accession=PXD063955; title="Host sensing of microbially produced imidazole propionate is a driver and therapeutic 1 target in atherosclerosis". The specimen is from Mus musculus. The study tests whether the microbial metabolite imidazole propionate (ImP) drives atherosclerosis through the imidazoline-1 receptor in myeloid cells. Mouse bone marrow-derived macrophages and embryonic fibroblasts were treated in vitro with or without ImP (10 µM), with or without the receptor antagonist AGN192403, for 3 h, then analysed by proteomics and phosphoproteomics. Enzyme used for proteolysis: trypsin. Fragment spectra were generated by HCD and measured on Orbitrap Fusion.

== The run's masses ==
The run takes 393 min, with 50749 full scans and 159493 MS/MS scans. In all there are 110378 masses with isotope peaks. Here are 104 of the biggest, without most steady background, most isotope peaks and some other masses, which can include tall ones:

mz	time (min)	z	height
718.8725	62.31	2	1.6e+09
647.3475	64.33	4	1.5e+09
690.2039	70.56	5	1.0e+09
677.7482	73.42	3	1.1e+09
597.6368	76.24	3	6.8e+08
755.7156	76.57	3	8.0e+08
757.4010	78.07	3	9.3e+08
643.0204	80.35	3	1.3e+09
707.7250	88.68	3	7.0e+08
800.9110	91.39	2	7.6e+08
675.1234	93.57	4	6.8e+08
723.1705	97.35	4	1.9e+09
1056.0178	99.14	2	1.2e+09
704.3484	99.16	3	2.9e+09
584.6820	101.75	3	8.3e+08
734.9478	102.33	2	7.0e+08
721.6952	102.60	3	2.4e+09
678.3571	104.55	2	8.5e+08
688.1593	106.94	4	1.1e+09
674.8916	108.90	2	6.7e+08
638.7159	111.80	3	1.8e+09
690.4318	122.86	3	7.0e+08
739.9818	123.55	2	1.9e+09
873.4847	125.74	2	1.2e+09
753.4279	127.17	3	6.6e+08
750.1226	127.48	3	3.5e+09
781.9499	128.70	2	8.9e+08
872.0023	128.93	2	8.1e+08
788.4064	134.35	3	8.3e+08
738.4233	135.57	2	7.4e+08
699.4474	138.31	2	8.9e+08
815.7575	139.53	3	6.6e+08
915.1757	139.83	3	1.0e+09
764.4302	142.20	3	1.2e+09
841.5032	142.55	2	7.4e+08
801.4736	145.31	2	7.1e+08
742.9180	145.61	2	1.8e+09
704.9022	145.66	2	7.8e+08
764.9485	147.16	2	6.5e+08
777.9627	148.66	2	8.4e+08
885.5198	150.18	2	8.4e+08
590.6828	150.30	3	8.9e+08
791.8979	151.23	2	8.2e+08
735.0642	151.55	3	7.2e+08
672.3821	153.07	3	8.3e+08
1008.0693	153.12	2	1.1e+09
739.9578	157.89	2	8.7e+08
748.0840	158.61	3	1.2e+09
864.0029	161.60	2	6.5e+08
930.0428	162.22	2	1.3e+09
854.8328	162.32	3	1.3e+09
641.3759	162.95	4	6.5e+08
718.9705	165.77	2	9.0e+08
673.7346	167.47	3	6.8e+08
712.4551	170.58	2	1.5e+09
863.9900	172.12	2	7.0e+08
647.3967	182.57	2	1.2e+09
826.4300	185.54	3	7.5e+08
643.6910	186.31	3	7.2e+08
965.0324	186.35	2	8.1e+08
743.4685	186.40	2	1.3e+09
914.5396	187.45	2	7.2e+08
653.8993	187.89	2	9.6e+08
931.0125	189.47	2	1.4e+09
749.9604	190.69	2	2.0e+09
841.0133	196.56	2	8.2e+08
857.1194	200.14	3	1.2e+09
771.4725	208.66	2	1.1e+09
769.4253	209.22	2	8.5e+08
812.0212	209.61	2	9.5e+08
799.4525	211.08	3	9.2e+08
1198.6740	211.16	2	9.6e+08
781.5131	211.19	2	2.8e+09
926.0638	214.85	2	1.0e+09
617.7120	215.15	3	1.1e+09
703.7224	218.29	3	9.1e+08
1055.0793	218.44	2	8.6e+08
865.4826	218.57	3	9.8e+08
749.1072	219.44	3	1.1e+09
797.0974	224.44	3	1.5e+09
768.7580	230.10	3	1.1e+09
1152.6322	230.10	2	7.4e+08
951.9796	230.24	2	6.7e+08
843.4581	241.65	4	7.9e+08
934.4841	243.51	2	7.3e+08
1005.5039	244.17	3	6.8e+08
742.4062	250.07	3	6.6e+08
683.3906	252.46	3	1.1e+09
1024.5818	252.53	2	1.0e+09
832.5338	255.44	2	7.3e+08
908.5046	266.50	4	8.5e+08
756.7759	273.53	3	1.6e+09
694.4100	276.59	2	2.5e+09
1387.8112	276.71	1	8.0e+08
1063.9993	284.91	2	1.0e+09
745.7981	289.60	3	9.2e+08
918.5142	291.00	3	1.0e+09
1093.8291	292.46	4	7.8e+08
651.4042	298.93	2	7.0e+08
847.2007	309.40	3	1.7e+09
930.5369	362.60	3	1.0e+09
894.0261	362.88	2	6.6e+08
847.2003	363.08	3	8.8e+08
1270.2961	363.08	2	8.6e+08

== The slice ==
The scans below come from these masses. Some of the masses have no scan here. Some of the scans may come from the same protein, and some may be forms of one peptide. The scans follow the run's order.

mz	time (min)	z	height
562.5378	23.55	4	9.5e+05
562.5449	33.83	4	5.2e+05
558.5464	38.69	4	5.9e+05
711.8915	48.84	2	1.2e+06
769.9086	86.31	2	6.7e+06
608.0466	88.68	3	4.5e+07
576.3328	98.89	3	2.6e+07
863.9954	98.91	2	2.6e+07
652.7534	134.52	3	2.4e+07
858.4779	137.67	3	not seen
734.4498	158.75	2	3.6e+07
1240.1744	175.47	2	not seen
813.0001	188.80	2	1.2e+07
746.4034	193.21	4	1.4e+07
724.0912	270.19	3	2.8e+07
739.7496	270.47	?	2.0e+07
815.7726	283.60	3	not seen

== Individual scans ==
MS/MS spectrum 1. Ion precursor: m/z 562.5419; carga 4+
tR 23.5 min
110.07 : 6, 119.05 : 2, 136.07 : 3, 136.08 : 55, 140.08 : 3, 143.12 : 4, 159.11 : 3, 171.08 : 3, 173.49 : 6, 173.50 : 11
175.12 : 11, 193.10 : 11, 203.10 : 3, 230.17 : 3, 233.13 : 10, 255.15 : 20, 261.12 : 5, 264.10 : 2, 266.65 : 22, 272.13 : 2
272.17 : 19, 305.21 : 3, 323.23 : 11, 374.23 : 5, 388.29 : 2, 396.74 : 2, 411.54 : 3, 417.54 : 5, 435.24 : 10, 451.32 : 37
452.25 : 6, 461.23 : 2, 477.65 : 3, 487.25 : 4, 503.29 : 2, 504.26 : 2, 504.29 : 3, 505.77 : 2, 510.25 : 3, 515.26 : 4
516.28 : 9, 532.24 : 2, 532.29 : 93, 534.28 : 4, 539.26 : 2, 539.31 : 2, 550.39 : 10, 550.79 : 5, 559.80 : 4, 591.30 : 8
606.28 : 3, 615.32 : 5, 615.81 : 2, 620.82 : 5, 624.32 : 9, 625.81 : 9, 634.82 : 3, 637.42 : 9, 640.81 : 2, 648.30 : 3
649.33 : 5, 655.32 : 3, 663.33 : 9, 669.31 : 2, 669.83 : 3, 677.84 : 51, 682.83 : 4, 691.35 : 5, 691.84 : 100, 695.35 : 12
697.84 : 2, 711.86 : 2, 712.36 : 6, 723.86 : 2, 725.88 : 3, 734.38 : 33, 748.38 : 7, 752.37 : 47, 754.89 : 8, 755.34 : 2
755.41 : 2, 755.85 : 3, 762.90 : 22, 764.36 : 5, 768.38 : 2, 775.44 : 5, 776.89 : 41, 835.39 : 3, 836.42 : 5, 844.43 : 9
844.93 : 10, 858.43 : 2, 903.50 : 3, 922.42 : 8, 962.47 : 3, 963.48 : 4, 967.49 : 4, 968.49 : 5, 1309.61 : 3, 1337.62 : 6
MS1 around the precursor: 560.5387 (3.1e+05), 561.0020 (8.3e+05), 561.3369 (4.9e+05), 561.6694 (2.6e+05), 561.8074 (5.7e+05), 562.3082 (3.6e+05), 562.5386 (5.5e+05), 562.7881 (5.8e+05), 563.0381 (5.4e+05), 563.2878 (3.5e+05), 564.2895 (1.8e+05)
Top candidate: [+304.2071]-FSVHQQSEM[+15.9949]DTSVK[+304.2071]
Probability correct: 90%
Could also be: n/a
Assigned peaks:
y1	451.32
y2	550.39
y3	637.42
b2	539.31
b4	775.44
b5	903.50
b5²⁺	452.25
b6²⁺	516.28
b7²⁺	559.80
b8²⁺	624.32
b9²⁺	697.84
b7-H2O²⁺	550.79
b8-H2O²⁺	615.32
b8-NH3²⁺	615.81
immonium H	110.07
cleaved tag	305.21

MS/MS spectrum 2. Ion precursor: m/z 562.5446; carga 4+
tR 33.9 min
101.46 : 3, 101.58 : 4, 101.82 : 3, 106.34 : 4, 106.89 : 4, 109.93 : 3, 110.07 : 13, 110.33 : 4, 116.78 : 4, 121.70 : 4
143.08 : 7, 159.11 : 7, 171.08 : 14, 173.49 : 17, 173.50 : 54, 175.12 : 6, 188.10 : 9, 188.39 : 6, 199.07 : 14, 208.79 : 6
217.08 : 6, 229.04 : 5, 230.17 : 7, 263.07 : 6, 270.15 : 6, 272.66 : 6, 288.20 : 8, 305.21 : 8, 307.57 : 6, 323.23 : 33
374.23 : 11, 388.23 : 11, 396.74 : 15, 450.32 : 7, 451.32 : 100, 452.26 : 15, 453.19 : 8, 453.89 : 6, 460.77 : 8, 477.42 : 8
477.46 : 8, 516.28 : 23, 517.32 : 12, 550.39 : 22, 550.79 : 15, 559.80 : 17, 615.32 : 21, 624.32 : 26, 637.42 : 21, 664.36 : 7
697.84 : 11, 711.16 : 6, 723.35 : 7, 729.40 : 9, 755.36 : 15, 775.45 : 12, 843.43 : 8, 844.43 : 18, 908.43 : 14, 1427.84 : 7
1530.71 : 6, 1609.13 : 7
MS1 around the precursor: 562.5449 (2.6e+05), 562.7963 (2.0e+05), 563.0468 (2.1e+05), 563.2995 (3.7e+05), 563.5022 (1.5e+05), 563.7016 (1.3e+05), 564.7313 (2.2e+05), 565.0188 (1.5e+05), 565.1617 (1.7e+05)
Same precursor as scan 1, but 10 min later. Recurring here: scan 1's b5²⁺, b6²⁺, b7²⁺, b8²⁺, b9²⁺, y1, y2 and y3.
Top candidate: [+304.2071]-FSVHQQSEM[+15.9949]DTSVK[+304.2071]
Probability correct: 99%
Could also be: n/a
Assigned peaks:
y1	451.32
y2	550.39
y3	637.42
b4	775.45
b4²⁺	388.23
b5²⁺	452.26
b6²⁺	516.28
b7²⁺	559.80
b8²⁺	624.32
b9²⁺	697.84
b10²⁺	755.36
b7-H2O²⁺	550.79
b8-H2O²⁺	615.32
int. SE-H2O	199.07
int. SE	217.08
int. M[+15.9949]D	263.07
immonium H	110.07
cleaved tag	305.21

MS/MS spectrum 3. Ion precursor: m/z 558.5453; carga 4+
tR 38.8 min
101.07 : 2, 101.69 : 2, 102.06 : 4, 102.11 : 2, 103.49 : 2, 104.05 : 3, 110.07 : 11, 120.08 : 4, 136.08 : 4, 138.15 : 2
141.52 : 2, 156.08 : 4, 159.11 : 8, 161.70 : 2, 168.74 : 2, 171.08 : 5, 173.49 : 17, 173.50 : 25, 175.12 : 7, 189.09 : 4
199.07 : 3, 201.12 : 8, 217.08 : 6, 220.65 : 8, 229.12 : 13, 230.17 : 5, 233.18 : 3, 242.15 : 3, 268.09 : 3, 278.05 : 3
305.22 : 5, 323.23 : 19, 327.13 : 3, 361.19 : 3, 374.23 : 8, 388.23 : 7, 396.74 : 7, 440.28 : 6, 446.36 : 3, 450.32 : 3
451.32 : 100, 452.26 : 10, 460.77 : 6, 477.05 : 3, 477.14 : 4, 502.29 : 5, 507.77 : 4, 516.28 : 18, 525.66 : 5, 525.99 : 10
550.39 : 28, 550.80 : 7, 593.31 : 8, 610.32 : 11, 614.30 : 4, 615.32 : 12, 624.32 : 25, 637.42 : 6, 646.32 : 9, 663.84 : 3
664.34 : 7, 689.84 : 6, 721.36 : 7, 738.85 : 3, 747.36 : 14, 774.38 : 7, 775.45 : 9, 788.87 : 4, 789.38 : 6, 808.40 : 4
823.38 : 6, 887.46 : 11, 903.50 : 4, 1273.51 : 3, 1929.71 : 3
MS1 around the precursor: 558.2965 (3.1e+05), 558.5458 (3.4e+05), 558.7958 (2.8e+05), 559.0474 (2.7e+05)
Compared with scan 1, this peptide measures about 15.99 Da lighter. Shared peaks include scan 1's b4, b5, b5²⁺, b6²⁺, b8²⁺, y1, y2 and y3. Shifted by that mass, divided by the ion's charge: scan 1's b9²⁺ to 689.84.
Top candidate: [+304.2071]-FSVHQQSEMDTSVK[+304.2071]
Probability correct: 99%
Could also be: n/a
Assigned peaks:
y1	451.32
y2	550.39
y3	637.42
b4	775.45
b4²⁺	388.23
b5	903.50
b5²⁺	452.26
b6²⁺	516.28
b8²⁺	624.32
b9²⁺	689.84
b10²⁺	747.36
b6-NH3²⁺	507.77
b7-H2O²⁺	550.80
b8-H2O²⁺	615.32
b10-NH3²⁺	738.85
b11-H2O²⁺	788.87
int. TS-H2O	171.08
int. TS	189.09
int. SE-H2O	199.07
int. SE	217.08
immonium Q	101.07
immonium E	102.06
immonium M	104.05
immonium H	110.07
immonium F	120.08
cleaved tag	305.22
b11-H2O²⁺ 13C	789.38

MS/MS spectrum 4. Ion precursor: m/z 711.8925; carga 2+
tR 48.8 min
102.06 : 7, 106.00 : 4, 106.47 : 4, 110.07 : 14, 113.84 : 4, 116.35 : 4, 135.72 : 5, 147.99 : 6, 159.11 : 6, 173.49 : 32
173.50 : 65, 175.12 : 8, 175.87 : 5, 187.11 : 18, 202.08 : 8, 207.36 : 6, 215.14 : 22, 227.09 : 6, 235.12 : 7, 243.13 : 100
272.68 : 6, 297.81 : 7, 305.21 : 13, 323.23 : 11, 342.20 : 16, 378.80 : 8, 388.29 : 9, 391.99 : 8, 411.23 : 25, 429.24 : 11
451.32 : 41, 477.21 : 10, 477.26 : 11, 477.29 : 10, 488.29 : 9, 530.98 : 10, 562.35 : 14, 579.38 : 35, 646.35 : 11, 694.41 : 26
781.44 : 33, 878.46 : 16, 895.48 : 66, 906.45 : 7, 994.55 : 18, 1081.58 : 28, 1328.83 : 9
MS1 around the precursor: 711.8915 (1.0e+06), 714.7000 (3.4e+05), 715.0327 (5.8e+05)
Top candidate: LEVSVNSDQK[+304.2071]
Probability correct: 99%
Could also be: n/a
Assigned peaks:
y1	451.32
y2	579.38
y3	694.41
y4	781.44
y5	895.48
y6	994.55
y7	1081.58
b2	243.13
b3	342.20
b4	429.24
y2-NH3	562.35
y5-NH3	878.46
b4-H2O	411.23
a2	215.14
int. VS-CO	159.11
int. VS	187.11
int. NS	202.08
immonium E	102.06
cleaved tag	305.21

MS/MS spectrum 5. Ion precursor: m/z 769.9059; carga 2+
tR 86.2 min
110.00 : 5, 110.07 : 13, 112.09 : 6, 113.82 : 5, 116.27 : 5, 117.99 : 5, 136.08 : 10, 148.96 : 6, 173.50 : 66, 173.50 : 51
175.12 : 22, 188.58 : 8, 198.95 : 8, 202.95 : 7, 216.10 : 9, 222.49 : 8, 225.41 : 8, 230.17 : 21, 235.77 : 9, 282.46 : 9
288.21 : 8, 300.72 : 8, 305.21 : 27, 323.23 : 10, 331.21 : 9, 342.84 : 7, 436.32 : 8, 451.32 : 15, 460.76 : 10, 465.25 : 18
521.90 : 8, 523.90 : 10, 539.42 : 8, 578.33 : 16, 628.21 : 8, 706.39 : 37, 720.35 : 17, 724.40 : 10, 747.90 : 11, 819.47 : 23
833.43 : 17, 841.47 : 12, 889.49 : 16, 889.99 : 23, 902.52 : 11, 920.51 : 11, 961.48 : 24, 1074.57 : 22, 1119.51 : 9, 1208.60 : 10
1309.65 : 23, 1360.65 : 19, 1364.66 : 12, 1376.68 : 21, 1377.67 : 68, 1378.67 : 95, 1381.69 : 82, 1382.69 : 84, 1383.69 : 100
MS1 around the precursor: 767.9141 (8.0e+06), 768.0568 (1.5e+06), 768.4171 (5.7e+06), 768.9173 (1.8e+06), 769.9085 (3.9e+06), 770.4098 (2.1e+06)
Top candidate: [+304.2071]-C[+57.0215]LQITC[+57.0215]QVGR
Probability correct: 99%
Could also be: n/a
Assigned peaks:
y1	175.12
y3	331.21
y6	720.35
y7	833.43
y8	961.48
y9	1074.57
b1	465.25
b2	578.33
b3	706.39
b4	819.47
b5	920.51
b7	1208.60
b5-H2O	902.52
immonium R-NH3	112.09
cleaved tag	305.21

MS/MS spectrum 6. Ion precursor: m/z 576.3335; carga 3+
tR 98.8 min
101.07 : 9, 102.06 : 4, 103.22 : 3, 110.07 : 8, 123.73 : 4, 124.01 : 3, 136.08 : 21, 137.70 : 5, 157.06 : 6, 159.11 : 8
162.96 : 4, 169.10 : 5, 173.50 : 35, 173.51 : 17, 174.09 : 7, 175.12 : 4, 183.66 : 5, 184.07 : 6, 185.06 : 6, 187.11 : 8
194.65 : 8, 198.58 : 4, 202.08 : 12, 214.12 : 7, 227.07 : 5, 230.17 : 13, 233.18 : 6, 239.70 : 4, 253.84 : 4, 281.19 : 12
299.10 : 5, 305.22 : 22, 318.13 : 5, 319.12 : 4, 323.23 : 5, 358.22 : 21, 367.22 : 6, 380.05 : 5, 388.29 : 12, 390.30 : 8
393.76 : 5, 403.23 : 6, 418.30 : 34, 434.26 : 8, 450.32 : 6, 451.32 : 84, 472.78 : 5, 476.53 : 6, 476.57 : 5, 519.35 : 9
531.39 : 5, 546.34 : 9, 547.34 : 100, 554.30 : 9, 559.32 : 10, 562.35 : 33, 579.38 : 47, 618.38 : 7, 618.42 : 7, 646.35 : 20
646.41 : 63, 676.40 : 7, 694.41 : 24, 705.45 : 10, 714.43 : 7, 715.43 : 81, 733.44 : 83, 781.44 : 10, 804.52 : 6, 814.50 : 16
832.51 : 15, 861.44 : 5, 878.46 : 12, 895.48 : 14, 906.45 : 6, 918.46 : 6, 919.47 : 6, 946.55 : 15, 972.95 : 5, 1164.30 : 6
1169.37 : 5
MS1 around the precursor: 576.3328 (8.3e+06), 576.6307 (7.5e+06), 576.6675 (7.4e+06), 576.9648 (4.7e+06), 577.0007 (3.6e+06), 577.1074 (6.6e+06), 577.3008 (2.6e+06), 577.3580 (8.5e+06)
Compared with scan 4, the neutral mass is about 304.21 Da heavier. Shared peaks include scan 4's y1, y2, y3, y4 and y5. Moved by the same mass: that scan's b2 to 547.34, b3 to 646.41, b4 to 733.44.
Top candidate: [+304.2071]-LEVSVNSDQK[+304.2071]
Probability correct: 99%
Could also be: n/a
Assigned peaks:
y1	451.32
y2	579.38
y3	694.41
y4	781.44
y5	895.48
b1	418.30
b2	547.34
b3	646.41
b4	733.44
b5	832.51
b6	946.55
y2-NH3	562.35
y3-H2O	676.40
y5-NH3	878.46
b4-H2O	715.43
b5-H2O	814.50
a1	390.30
a2	519.35
a3	618.42
a4	705.45
a5	804.52
int. VS-CO	159.11
int. VS-H2O	169.10
int. NS-CO	174.09
int. NS-H2O	184.07
int. VS	187.11
int. NS	202.08
int. VN	214.12
immonium Q	101.07
immonium E	102.06
cleaved tag	305.22
Further peaks fit a co-eluting peptide: [+304.2071]-ELAEDGYSGVEVR (3+), giving y1 175.12, y3 403.23, y5 559.32, b3 618.38, y6 646.35, b6 919.47

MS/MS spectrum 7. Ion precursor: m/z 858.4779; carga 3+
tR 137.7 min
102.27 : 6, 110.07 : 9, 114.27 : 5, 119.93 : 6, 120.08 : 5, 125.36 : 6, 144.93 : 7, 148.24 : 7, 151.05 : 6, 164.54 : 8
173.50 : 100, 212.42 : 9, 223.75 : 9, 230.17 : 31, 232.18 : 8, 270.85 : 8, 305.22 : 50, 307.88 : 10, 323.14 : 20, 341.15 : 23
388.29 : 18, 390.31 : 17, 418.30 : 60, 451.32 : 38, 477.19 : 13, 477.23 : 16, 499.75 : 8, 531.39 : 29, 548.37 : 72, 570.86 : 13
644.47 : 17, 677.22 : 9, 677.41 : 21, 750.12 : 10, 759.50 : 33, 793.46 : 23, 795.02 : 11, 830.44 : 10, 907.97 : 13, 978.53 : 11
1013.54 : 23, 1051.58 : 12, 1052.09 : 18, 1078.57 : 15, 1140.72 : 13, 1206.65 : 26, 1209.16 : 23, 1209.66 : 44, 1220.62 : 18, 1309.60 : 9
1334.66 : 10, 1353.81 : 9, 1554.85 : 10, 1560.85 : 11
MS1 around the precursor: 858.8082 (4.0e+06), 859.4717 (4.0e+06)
Top candidate: [+304.2071]-ILLDC[+57.0215]GEDNVC[+57.0215]K[+304.2071]PK[+304.2071]
Probability correct: 99%
Could also be: n/a
Assigned peaks:
y1	451.32
y2	548.37
y4	1140.72
y4²⁺	570.86
y6	1353.81
y6²⁺	677.41
y10²⁺	907.97
y13²⁺	1078.57
b1	418.30
b2	531.39
b3	644.47
b4	759.50
b8	1220.62
b9	1334.66
b12²⁺	1013.54
a1	390.31
cleaved tag	305.22

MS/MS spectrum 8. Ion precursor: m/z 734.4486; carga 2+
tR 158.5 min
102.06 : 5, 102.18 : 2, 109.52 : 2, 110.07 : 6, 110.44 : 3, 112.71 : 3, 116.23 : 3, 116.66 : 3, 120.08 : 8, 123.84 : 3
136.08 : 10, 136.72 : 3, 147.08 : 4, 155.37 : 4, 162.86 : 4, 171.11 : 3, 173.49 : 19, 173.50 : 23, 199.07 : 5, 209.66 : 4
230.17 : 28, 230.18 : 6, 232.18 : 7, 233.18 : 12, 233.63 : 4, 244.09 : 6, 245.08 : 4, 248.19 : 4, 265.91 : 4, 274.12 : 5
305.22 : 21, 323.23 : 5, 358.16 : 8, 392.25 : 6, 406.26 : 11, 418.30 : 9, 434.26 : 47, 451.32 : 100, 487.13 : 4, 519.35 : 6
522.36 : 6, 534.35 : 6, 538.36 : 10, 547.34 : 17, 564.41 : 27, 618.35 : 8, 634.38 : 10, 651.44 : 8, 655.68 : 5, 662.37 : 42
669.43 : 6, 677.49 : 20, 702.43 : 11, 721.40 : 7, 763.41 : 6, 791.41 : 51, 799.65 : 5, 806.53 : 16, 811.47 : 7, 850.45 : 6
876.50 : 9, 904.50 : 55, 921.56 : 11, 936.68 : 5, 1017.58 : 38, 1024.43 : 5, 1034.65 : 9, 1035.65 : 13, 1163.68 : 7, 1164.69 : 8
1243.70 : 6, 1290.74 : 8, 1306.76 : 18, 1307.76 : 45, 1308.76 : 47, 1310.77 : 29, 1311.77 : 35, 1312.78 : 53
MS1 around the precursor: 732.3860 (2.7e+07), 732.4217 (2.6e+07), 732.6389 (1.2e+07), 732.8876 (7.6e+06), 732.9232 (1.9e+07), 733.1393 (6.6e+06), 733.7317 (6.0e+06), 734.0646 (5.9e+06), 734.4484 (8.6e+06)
Top candidate: [+304.2071]-EIDELIK[+304.2071]
Probability correct: 95%
Could also be: n/a
Assigned peaks:
y1	451.32
y2	564.41
y3	677.49
y4	806.53
y5	921.56
y6	1034.65
b1	434.26
b2	547.34
b3	662.37
b4	791.41
b5	904.50
b6	1017.58
a1	406.26
a2	519.35
a3	634.38
a4	763.41
a5	876.50
int. DE	245.08
int. IDE	358.16
immonium E	102.06
cleaved tag	305.22

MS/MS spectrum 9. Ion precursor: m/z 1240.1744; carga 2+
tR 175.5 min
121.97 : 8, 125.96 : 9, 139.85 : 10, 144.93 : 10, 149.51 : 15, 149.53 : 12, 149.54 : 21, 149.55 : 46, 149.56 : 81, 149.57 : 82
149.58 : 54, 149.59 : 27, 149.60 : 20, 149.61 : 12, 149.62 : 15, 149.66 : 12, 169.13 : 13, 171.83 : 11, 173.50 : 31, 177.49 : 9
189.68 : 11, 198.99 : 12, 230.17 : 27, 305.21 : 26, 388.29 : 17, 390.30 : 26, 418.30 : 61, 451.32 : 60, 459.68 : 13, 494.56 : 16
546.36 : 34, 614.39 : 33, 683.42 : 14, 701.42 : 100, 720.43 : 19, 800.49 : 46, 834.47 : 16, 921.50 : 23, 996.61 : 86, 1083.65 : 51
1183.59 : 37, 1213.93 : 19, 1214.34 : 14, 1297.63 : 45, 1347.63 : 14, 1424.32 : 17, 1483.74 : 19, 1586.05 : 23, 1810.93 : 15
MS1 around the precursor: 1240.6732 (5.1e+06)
Top candidate: [+304.2071]-IQSSNSFDNVSPVVSYK[+304.2071]
Probability correct: 99%
Could also be: n/a
Assigned peaks:
y1	451.32
y2	614.39
y3	701.42
y4	800.49
y6	996.61
y7	1083.65
b1	418.30
b2	546.36
b4	720.43
b5	834.47
b6	921.50
b8	1183.59
b9	1297.63
b11	1483.74
a1	390.30
cleaved tag	305.21

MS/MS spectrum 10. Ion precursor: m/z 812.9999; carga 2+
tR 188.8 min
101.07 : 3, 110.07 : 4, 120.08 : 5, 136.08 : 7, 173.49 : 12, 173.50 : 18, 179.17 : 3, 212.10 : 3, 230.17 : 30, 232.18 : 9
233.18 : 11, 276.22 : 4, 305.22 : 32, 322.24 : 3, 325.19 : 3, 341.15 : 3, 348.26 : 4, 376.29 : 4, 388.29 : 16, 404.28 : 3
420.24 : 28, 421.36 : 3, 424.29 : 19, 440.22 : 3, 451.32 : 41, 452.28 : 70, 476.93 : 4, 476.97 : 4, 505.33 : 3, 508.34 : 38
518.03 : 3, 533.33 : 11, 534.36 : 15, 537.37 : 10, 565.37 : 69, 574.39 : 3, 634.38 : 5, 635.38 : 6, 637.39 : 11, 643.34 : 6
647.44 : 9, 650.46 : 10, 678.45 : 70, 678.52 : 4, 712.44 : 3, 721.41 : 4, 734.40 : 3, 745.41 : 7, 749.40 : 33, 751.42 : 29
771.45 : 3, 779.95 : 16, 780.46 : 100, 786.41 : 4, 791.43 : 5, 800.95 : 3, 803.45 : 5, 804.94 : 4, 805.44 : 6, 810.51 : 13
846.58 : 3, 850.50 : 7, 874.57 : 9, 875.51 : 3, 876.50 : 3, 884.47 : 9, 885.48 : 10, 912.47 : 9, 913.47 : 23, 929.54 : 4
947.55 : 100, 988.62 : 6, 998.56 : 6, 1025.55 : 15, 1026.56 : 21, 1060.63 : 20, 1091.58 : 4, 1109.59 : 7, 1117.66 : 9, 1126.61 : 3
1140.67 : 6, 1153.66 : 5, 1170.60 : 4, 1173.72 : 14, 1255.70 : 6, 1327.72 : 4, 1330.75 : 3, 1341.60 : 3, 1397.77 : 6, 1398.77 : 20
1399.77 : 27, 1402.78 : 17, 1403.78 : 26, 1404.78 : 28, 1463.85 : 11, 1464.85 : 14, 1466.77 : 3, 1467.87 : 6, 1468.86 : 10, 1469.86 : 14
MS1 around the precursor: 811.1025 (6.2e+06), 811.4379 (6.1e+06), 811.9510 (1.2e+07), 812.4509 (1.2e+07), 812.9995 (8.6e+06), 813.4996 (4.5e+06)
Top candidate: [+304.2071]-FILPVNEGK[+304.2071]
Probability correct: 99%
Could also be: n/a
Assigned peaks:
y1	451.32
y2	508.34
y3	637.39
y4	751.42
y5	850.50
y6	947.55
y7	1060.63
y8	1173.72
b1	452.28
b2	565.37
b3	678.45
b5	874.57
b6	988.62
b7	1117.66
y4-NH3	734.40
y6-H2O	929.54
a1	424.29
a2	537.37
a3	650.46
a5	846.58
int. PVNE	440.22
immonium F	120.08
cleaved tag	305.22

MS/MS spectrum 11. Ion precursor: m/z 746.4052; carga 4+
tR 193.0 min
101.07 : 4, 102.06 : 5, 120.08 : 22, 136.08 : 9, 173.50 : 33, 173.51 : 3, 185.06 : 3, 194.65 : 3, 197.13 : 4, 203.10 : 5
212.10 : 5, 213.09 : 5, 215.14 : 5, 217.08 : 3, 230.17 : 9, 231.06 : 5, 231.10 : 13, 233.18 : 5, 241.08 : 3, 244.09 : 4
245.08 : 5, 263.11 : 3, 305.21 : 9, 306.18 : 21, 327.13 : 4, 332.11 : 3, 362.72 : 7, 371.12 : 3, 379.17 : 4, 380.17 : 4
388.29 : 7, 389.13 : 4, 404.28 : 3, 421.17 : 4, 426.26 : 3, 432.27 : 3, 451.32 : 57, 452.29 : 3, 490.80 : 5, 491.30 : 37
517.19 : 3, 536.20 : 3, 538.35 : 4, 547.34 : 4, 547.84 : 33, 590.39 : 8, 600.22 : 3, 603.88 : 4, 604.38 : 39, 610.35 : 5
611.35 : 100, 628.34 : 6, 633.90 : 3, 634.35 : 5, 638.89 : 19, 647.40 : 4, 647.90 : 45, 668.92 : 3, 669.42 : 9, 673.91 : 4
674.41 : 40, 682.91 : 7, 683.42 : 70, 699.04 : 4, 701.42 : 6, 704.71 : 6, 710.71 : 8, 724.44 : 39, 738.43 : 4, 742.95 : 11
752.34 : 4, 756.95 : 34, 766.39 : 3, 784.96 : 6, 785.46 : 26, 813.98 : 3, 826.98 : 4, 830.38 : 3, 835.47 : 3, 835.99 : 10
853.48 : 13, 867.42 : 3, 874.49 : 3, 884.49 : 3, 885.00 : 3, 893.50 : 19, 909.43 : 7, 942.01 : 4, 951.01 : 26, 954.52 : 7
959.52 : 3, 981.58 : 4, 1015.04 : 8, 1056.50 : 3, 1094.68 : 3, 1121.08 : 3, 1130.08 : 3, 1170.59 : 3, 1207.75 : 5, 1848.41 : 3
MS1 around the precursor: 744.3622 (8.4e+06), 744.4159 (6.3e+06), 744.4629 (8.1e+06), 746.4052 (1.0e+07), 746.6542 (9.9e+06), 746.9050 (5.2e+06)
Top candidate: [+304.2071]-K[+304.2071]EDLISAFGTDDQTEIC[+57.0215]K[+304.2071]
Probability correct: 99%
Could also be: n/a
Assigned peaks:
y1	451.32
y2	611.35
y2²⁺	306.18
y3	724.44
y3²⁺	362.72
y4	853.48
y5	954.52
b3	981.58
b3²⁺	491.30
b4	1094.68
b4²⁺	547.84
b5	1207.75
b5²⁺	604.38
b6²⁺	647.90
b7²⁺	683.42
b8²⁺	756.95
b9²⁺	785.46
b10²⁺	835.99
b11²⁺	893.50
b12²⁺	951.01
b13²⁺	1015.04
b15²⁺	1130.08
y4-H2O	835.47
b6-H2O²⁺	638.89
b7-H2O²⁺	674.41
b10-H2O²⁺	826.98
b11-H2O²⁺	884.49
b12-H2O²⁺	942.01
b15-H2O²⁺	1121.08
int. TE-CO	203.10
int. TE-H2O	213.09
int. TD	217.08
int. DD	231.06
int. TE	231.10
int. DQ	244.09
int. ED	245.08
int. TDD	332.11
int. GTDD	389.13
int. FGTD	421.17
immonium Q	101.07
immonium E	102.06
immonium F	120.08
cleaved tag	305.21

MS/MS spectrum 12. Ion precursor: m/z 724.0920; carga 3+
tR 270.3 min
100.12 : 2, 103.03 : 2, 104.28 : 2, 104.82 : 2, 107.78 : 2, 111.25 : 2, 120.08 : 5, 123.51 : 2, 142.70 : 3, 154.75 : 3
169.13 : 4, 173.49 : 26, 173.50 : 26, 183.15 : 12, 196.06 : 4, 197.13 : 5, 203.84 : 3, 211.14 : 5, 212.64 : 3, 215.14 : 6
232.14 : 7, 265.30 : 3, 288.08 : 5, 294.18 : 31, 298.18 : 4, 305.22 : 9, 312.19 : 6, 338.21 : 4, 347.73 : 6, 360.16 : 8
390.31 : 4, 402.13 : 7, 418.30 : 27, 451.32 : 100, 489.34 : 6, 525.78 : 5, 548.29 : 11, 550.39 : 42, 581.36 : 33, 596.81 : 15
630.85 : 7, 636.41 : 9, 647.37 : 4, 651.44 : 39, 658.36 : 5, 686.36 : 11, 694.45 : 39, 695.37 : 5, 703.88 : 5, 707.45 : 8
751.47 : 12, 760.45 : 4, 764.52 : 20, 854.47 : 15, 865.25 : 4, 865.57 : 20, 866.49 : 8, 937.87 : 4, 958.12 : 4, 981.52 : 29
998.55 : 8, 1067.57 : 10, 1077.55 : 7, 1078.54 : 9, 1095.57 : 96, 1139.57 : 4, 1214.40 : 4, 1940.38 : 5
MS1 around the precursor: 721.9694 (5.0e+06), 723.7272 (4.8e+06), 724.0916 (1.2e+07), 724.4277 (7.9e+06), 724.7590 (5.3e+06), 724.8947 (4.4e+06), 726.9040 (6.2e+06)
Top candidate: [+304.2071]-IYIGDDNPLTLTVK[+304.2071]
Probability correct: 99%
Could also be: n/a
Assigned peaks:
y1	451.32
y2	550.39
y3	651.44
y4	764.52
y5	865.57
b1	418.30
b2	581.36
b3	694.45
b4	751.47
b5	866.49
b6	981.52
b7	1095.57
b7-H2O	1077.55
b7-NH3	1078.54
a1	390.31
a7	1067.57
int. PL-CO	183.15
int. LT-H2O	197.13
int. PL	211.14
int. LT	215.14
int. GDD	288.08
int. PLT-H2O	294.18
int. PLT	312.19
int. GDDN	402.13
cleaved tag	305.22

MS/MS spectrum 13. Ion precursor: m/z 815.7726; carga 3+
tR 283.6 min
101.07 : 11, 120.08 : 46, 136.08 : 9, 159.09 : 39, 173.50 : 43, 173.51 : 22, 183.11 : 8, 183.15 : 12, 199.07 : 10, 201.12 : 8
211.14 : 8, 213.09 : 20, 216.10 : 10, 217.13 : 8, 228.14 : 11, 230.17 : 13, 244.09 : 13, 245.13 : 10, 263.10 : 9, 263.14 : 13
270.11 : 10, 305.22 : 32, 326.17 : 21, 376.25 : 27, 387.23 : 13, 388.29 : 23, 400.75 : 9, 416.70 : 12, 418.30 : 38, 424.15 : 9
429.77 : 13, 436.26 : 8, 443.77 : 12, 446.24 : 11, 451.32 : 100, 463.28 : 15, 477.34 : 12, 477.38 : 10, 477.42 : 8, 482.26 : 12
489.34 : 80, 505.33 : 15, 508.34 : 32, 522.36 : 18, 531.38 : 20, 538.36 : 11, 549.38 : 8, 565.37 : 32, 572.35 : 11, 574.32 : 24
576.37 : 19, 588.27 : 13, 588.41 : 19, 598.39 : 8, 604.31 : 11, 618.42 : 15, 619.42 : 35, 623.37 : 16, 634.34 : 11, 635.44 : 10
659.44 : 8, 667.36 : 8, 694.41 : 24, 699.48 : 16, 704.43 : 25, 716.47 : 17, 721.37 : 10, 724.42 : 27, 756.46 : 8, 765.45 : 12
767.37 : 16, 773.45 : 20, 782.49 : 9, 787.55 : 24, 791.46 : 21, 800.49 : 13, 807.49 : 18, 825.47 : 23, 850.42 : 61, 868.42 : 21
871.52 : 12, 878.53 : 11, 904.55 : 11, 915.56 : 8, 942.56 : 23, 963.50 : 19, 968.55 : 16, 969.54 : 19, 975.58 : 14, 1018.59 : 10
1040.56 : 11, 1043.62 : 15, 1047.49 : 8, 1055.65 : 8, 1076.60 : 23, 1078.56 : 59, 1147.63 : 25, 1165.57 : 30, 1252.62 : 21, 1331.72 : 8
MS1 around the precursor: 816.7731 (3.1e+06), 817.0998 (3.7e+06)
Top candidate: [+304.2071]-SALQSINEWASQTTDGK[+304.2071] isolated at M+1
Probability correct: 90%
Could also be: n/a
Assigned peaks:
y1	451.32
y2	508.34
y3	623.37
y4	724.42
y5	825.47
y7	1040.56
b2	463.28
b3	576.37
b4	704.43
b5	791.46
b6	904.55
b7	1018.59
b8	1147.63
b5-H2O	773.45
immonium Q	101.07
immonium W	159.09
cleaved tag	305.22
Further peaks fit a co-eluting peptide: [+304.2071]-LLGPDAAINLADPDGALAK[+304.2071] (3+), giving y2 522.36, b2 531.38, b3 588.41, y3 635.44, b5 800.49, b6 871.52, y6 878.53, b7 942.56, y7 975.58, b8 1055.65

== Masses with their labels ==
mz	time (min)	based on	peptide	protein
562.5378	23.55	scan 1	[+304.2071]-FSVHQQSEM[+15.9949]DTSVK[+304.2071]	Itgav
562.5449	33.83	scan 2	[+304.2071]-FSVHQQSEM[+15.9949]DTSVK[+304.2071]	Itgav
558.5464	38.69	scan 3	[+304.2071]-FSVHQQSEMDTSVK[+304.2071]	Itgav
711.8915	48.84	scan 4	LEVSVNSDQK[+304.2071]	Itgav
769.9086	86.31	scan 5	[+304.2071]-C[+57.0215]LQITC[+57.0215]QVGR	Itgav
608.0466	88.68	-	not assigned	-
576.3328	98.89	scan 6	[+304.2071]-LEVSVNSDQK[+304.2071]	Itgav
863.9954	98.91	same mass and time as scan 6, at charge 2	[+304.2071]-LEVSVNSDQK[+304.2071]	Itgav
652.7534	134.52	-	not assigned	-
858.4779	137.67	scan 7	[+304.2071]-ILLDC[+57.0215]GEDNVC[+57.0215]K[+304.2071]PK[+304.2071]	Itgav
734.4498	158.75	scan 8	[+304.2071]-EIDELIK[+304.2071]	Sbds (or a close relative)
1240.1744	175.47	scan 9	[+304.2071]-IQSSNSFDNVSPVVSYK[+304.2071]	Itgav
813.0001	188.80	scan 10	[+304.2071]-FILPVNEGK[+304.2071]	Sbds
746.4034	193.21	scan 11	[+304.2071]-K[+304.2071]EDLISAFGTDDQTEIC[+57.0215]K[+304.2071]	Sbds
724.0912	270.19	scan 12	[+304.2071]-IYIGDDNPLTLTVK[+304.2071]	Itgav
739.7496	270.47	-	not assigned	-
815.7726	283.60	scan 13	[+304.2071]-SALQSINEWASQTTDGK[+304.2071] isolated at M+1	Serpinh1

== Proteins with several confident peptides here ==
- Scans 1, 2, 3, 4, 5, 6, 7, 9 and 12: 6 peptides of Integrin alpha-V (Itgav, P43406). These scans cover residues 622-645, 647-660, 729-742, 747-763 and 905-914 of its 1044 residues.
- Scans 8, 10 and 11: 3 peptides of Ribosome maturation protein SBDS (Sbds, P70122). These scans cover residues 68-85, 176-184 and 219-225 of its 250 residues. 1 of the peptides could also come from a close relative.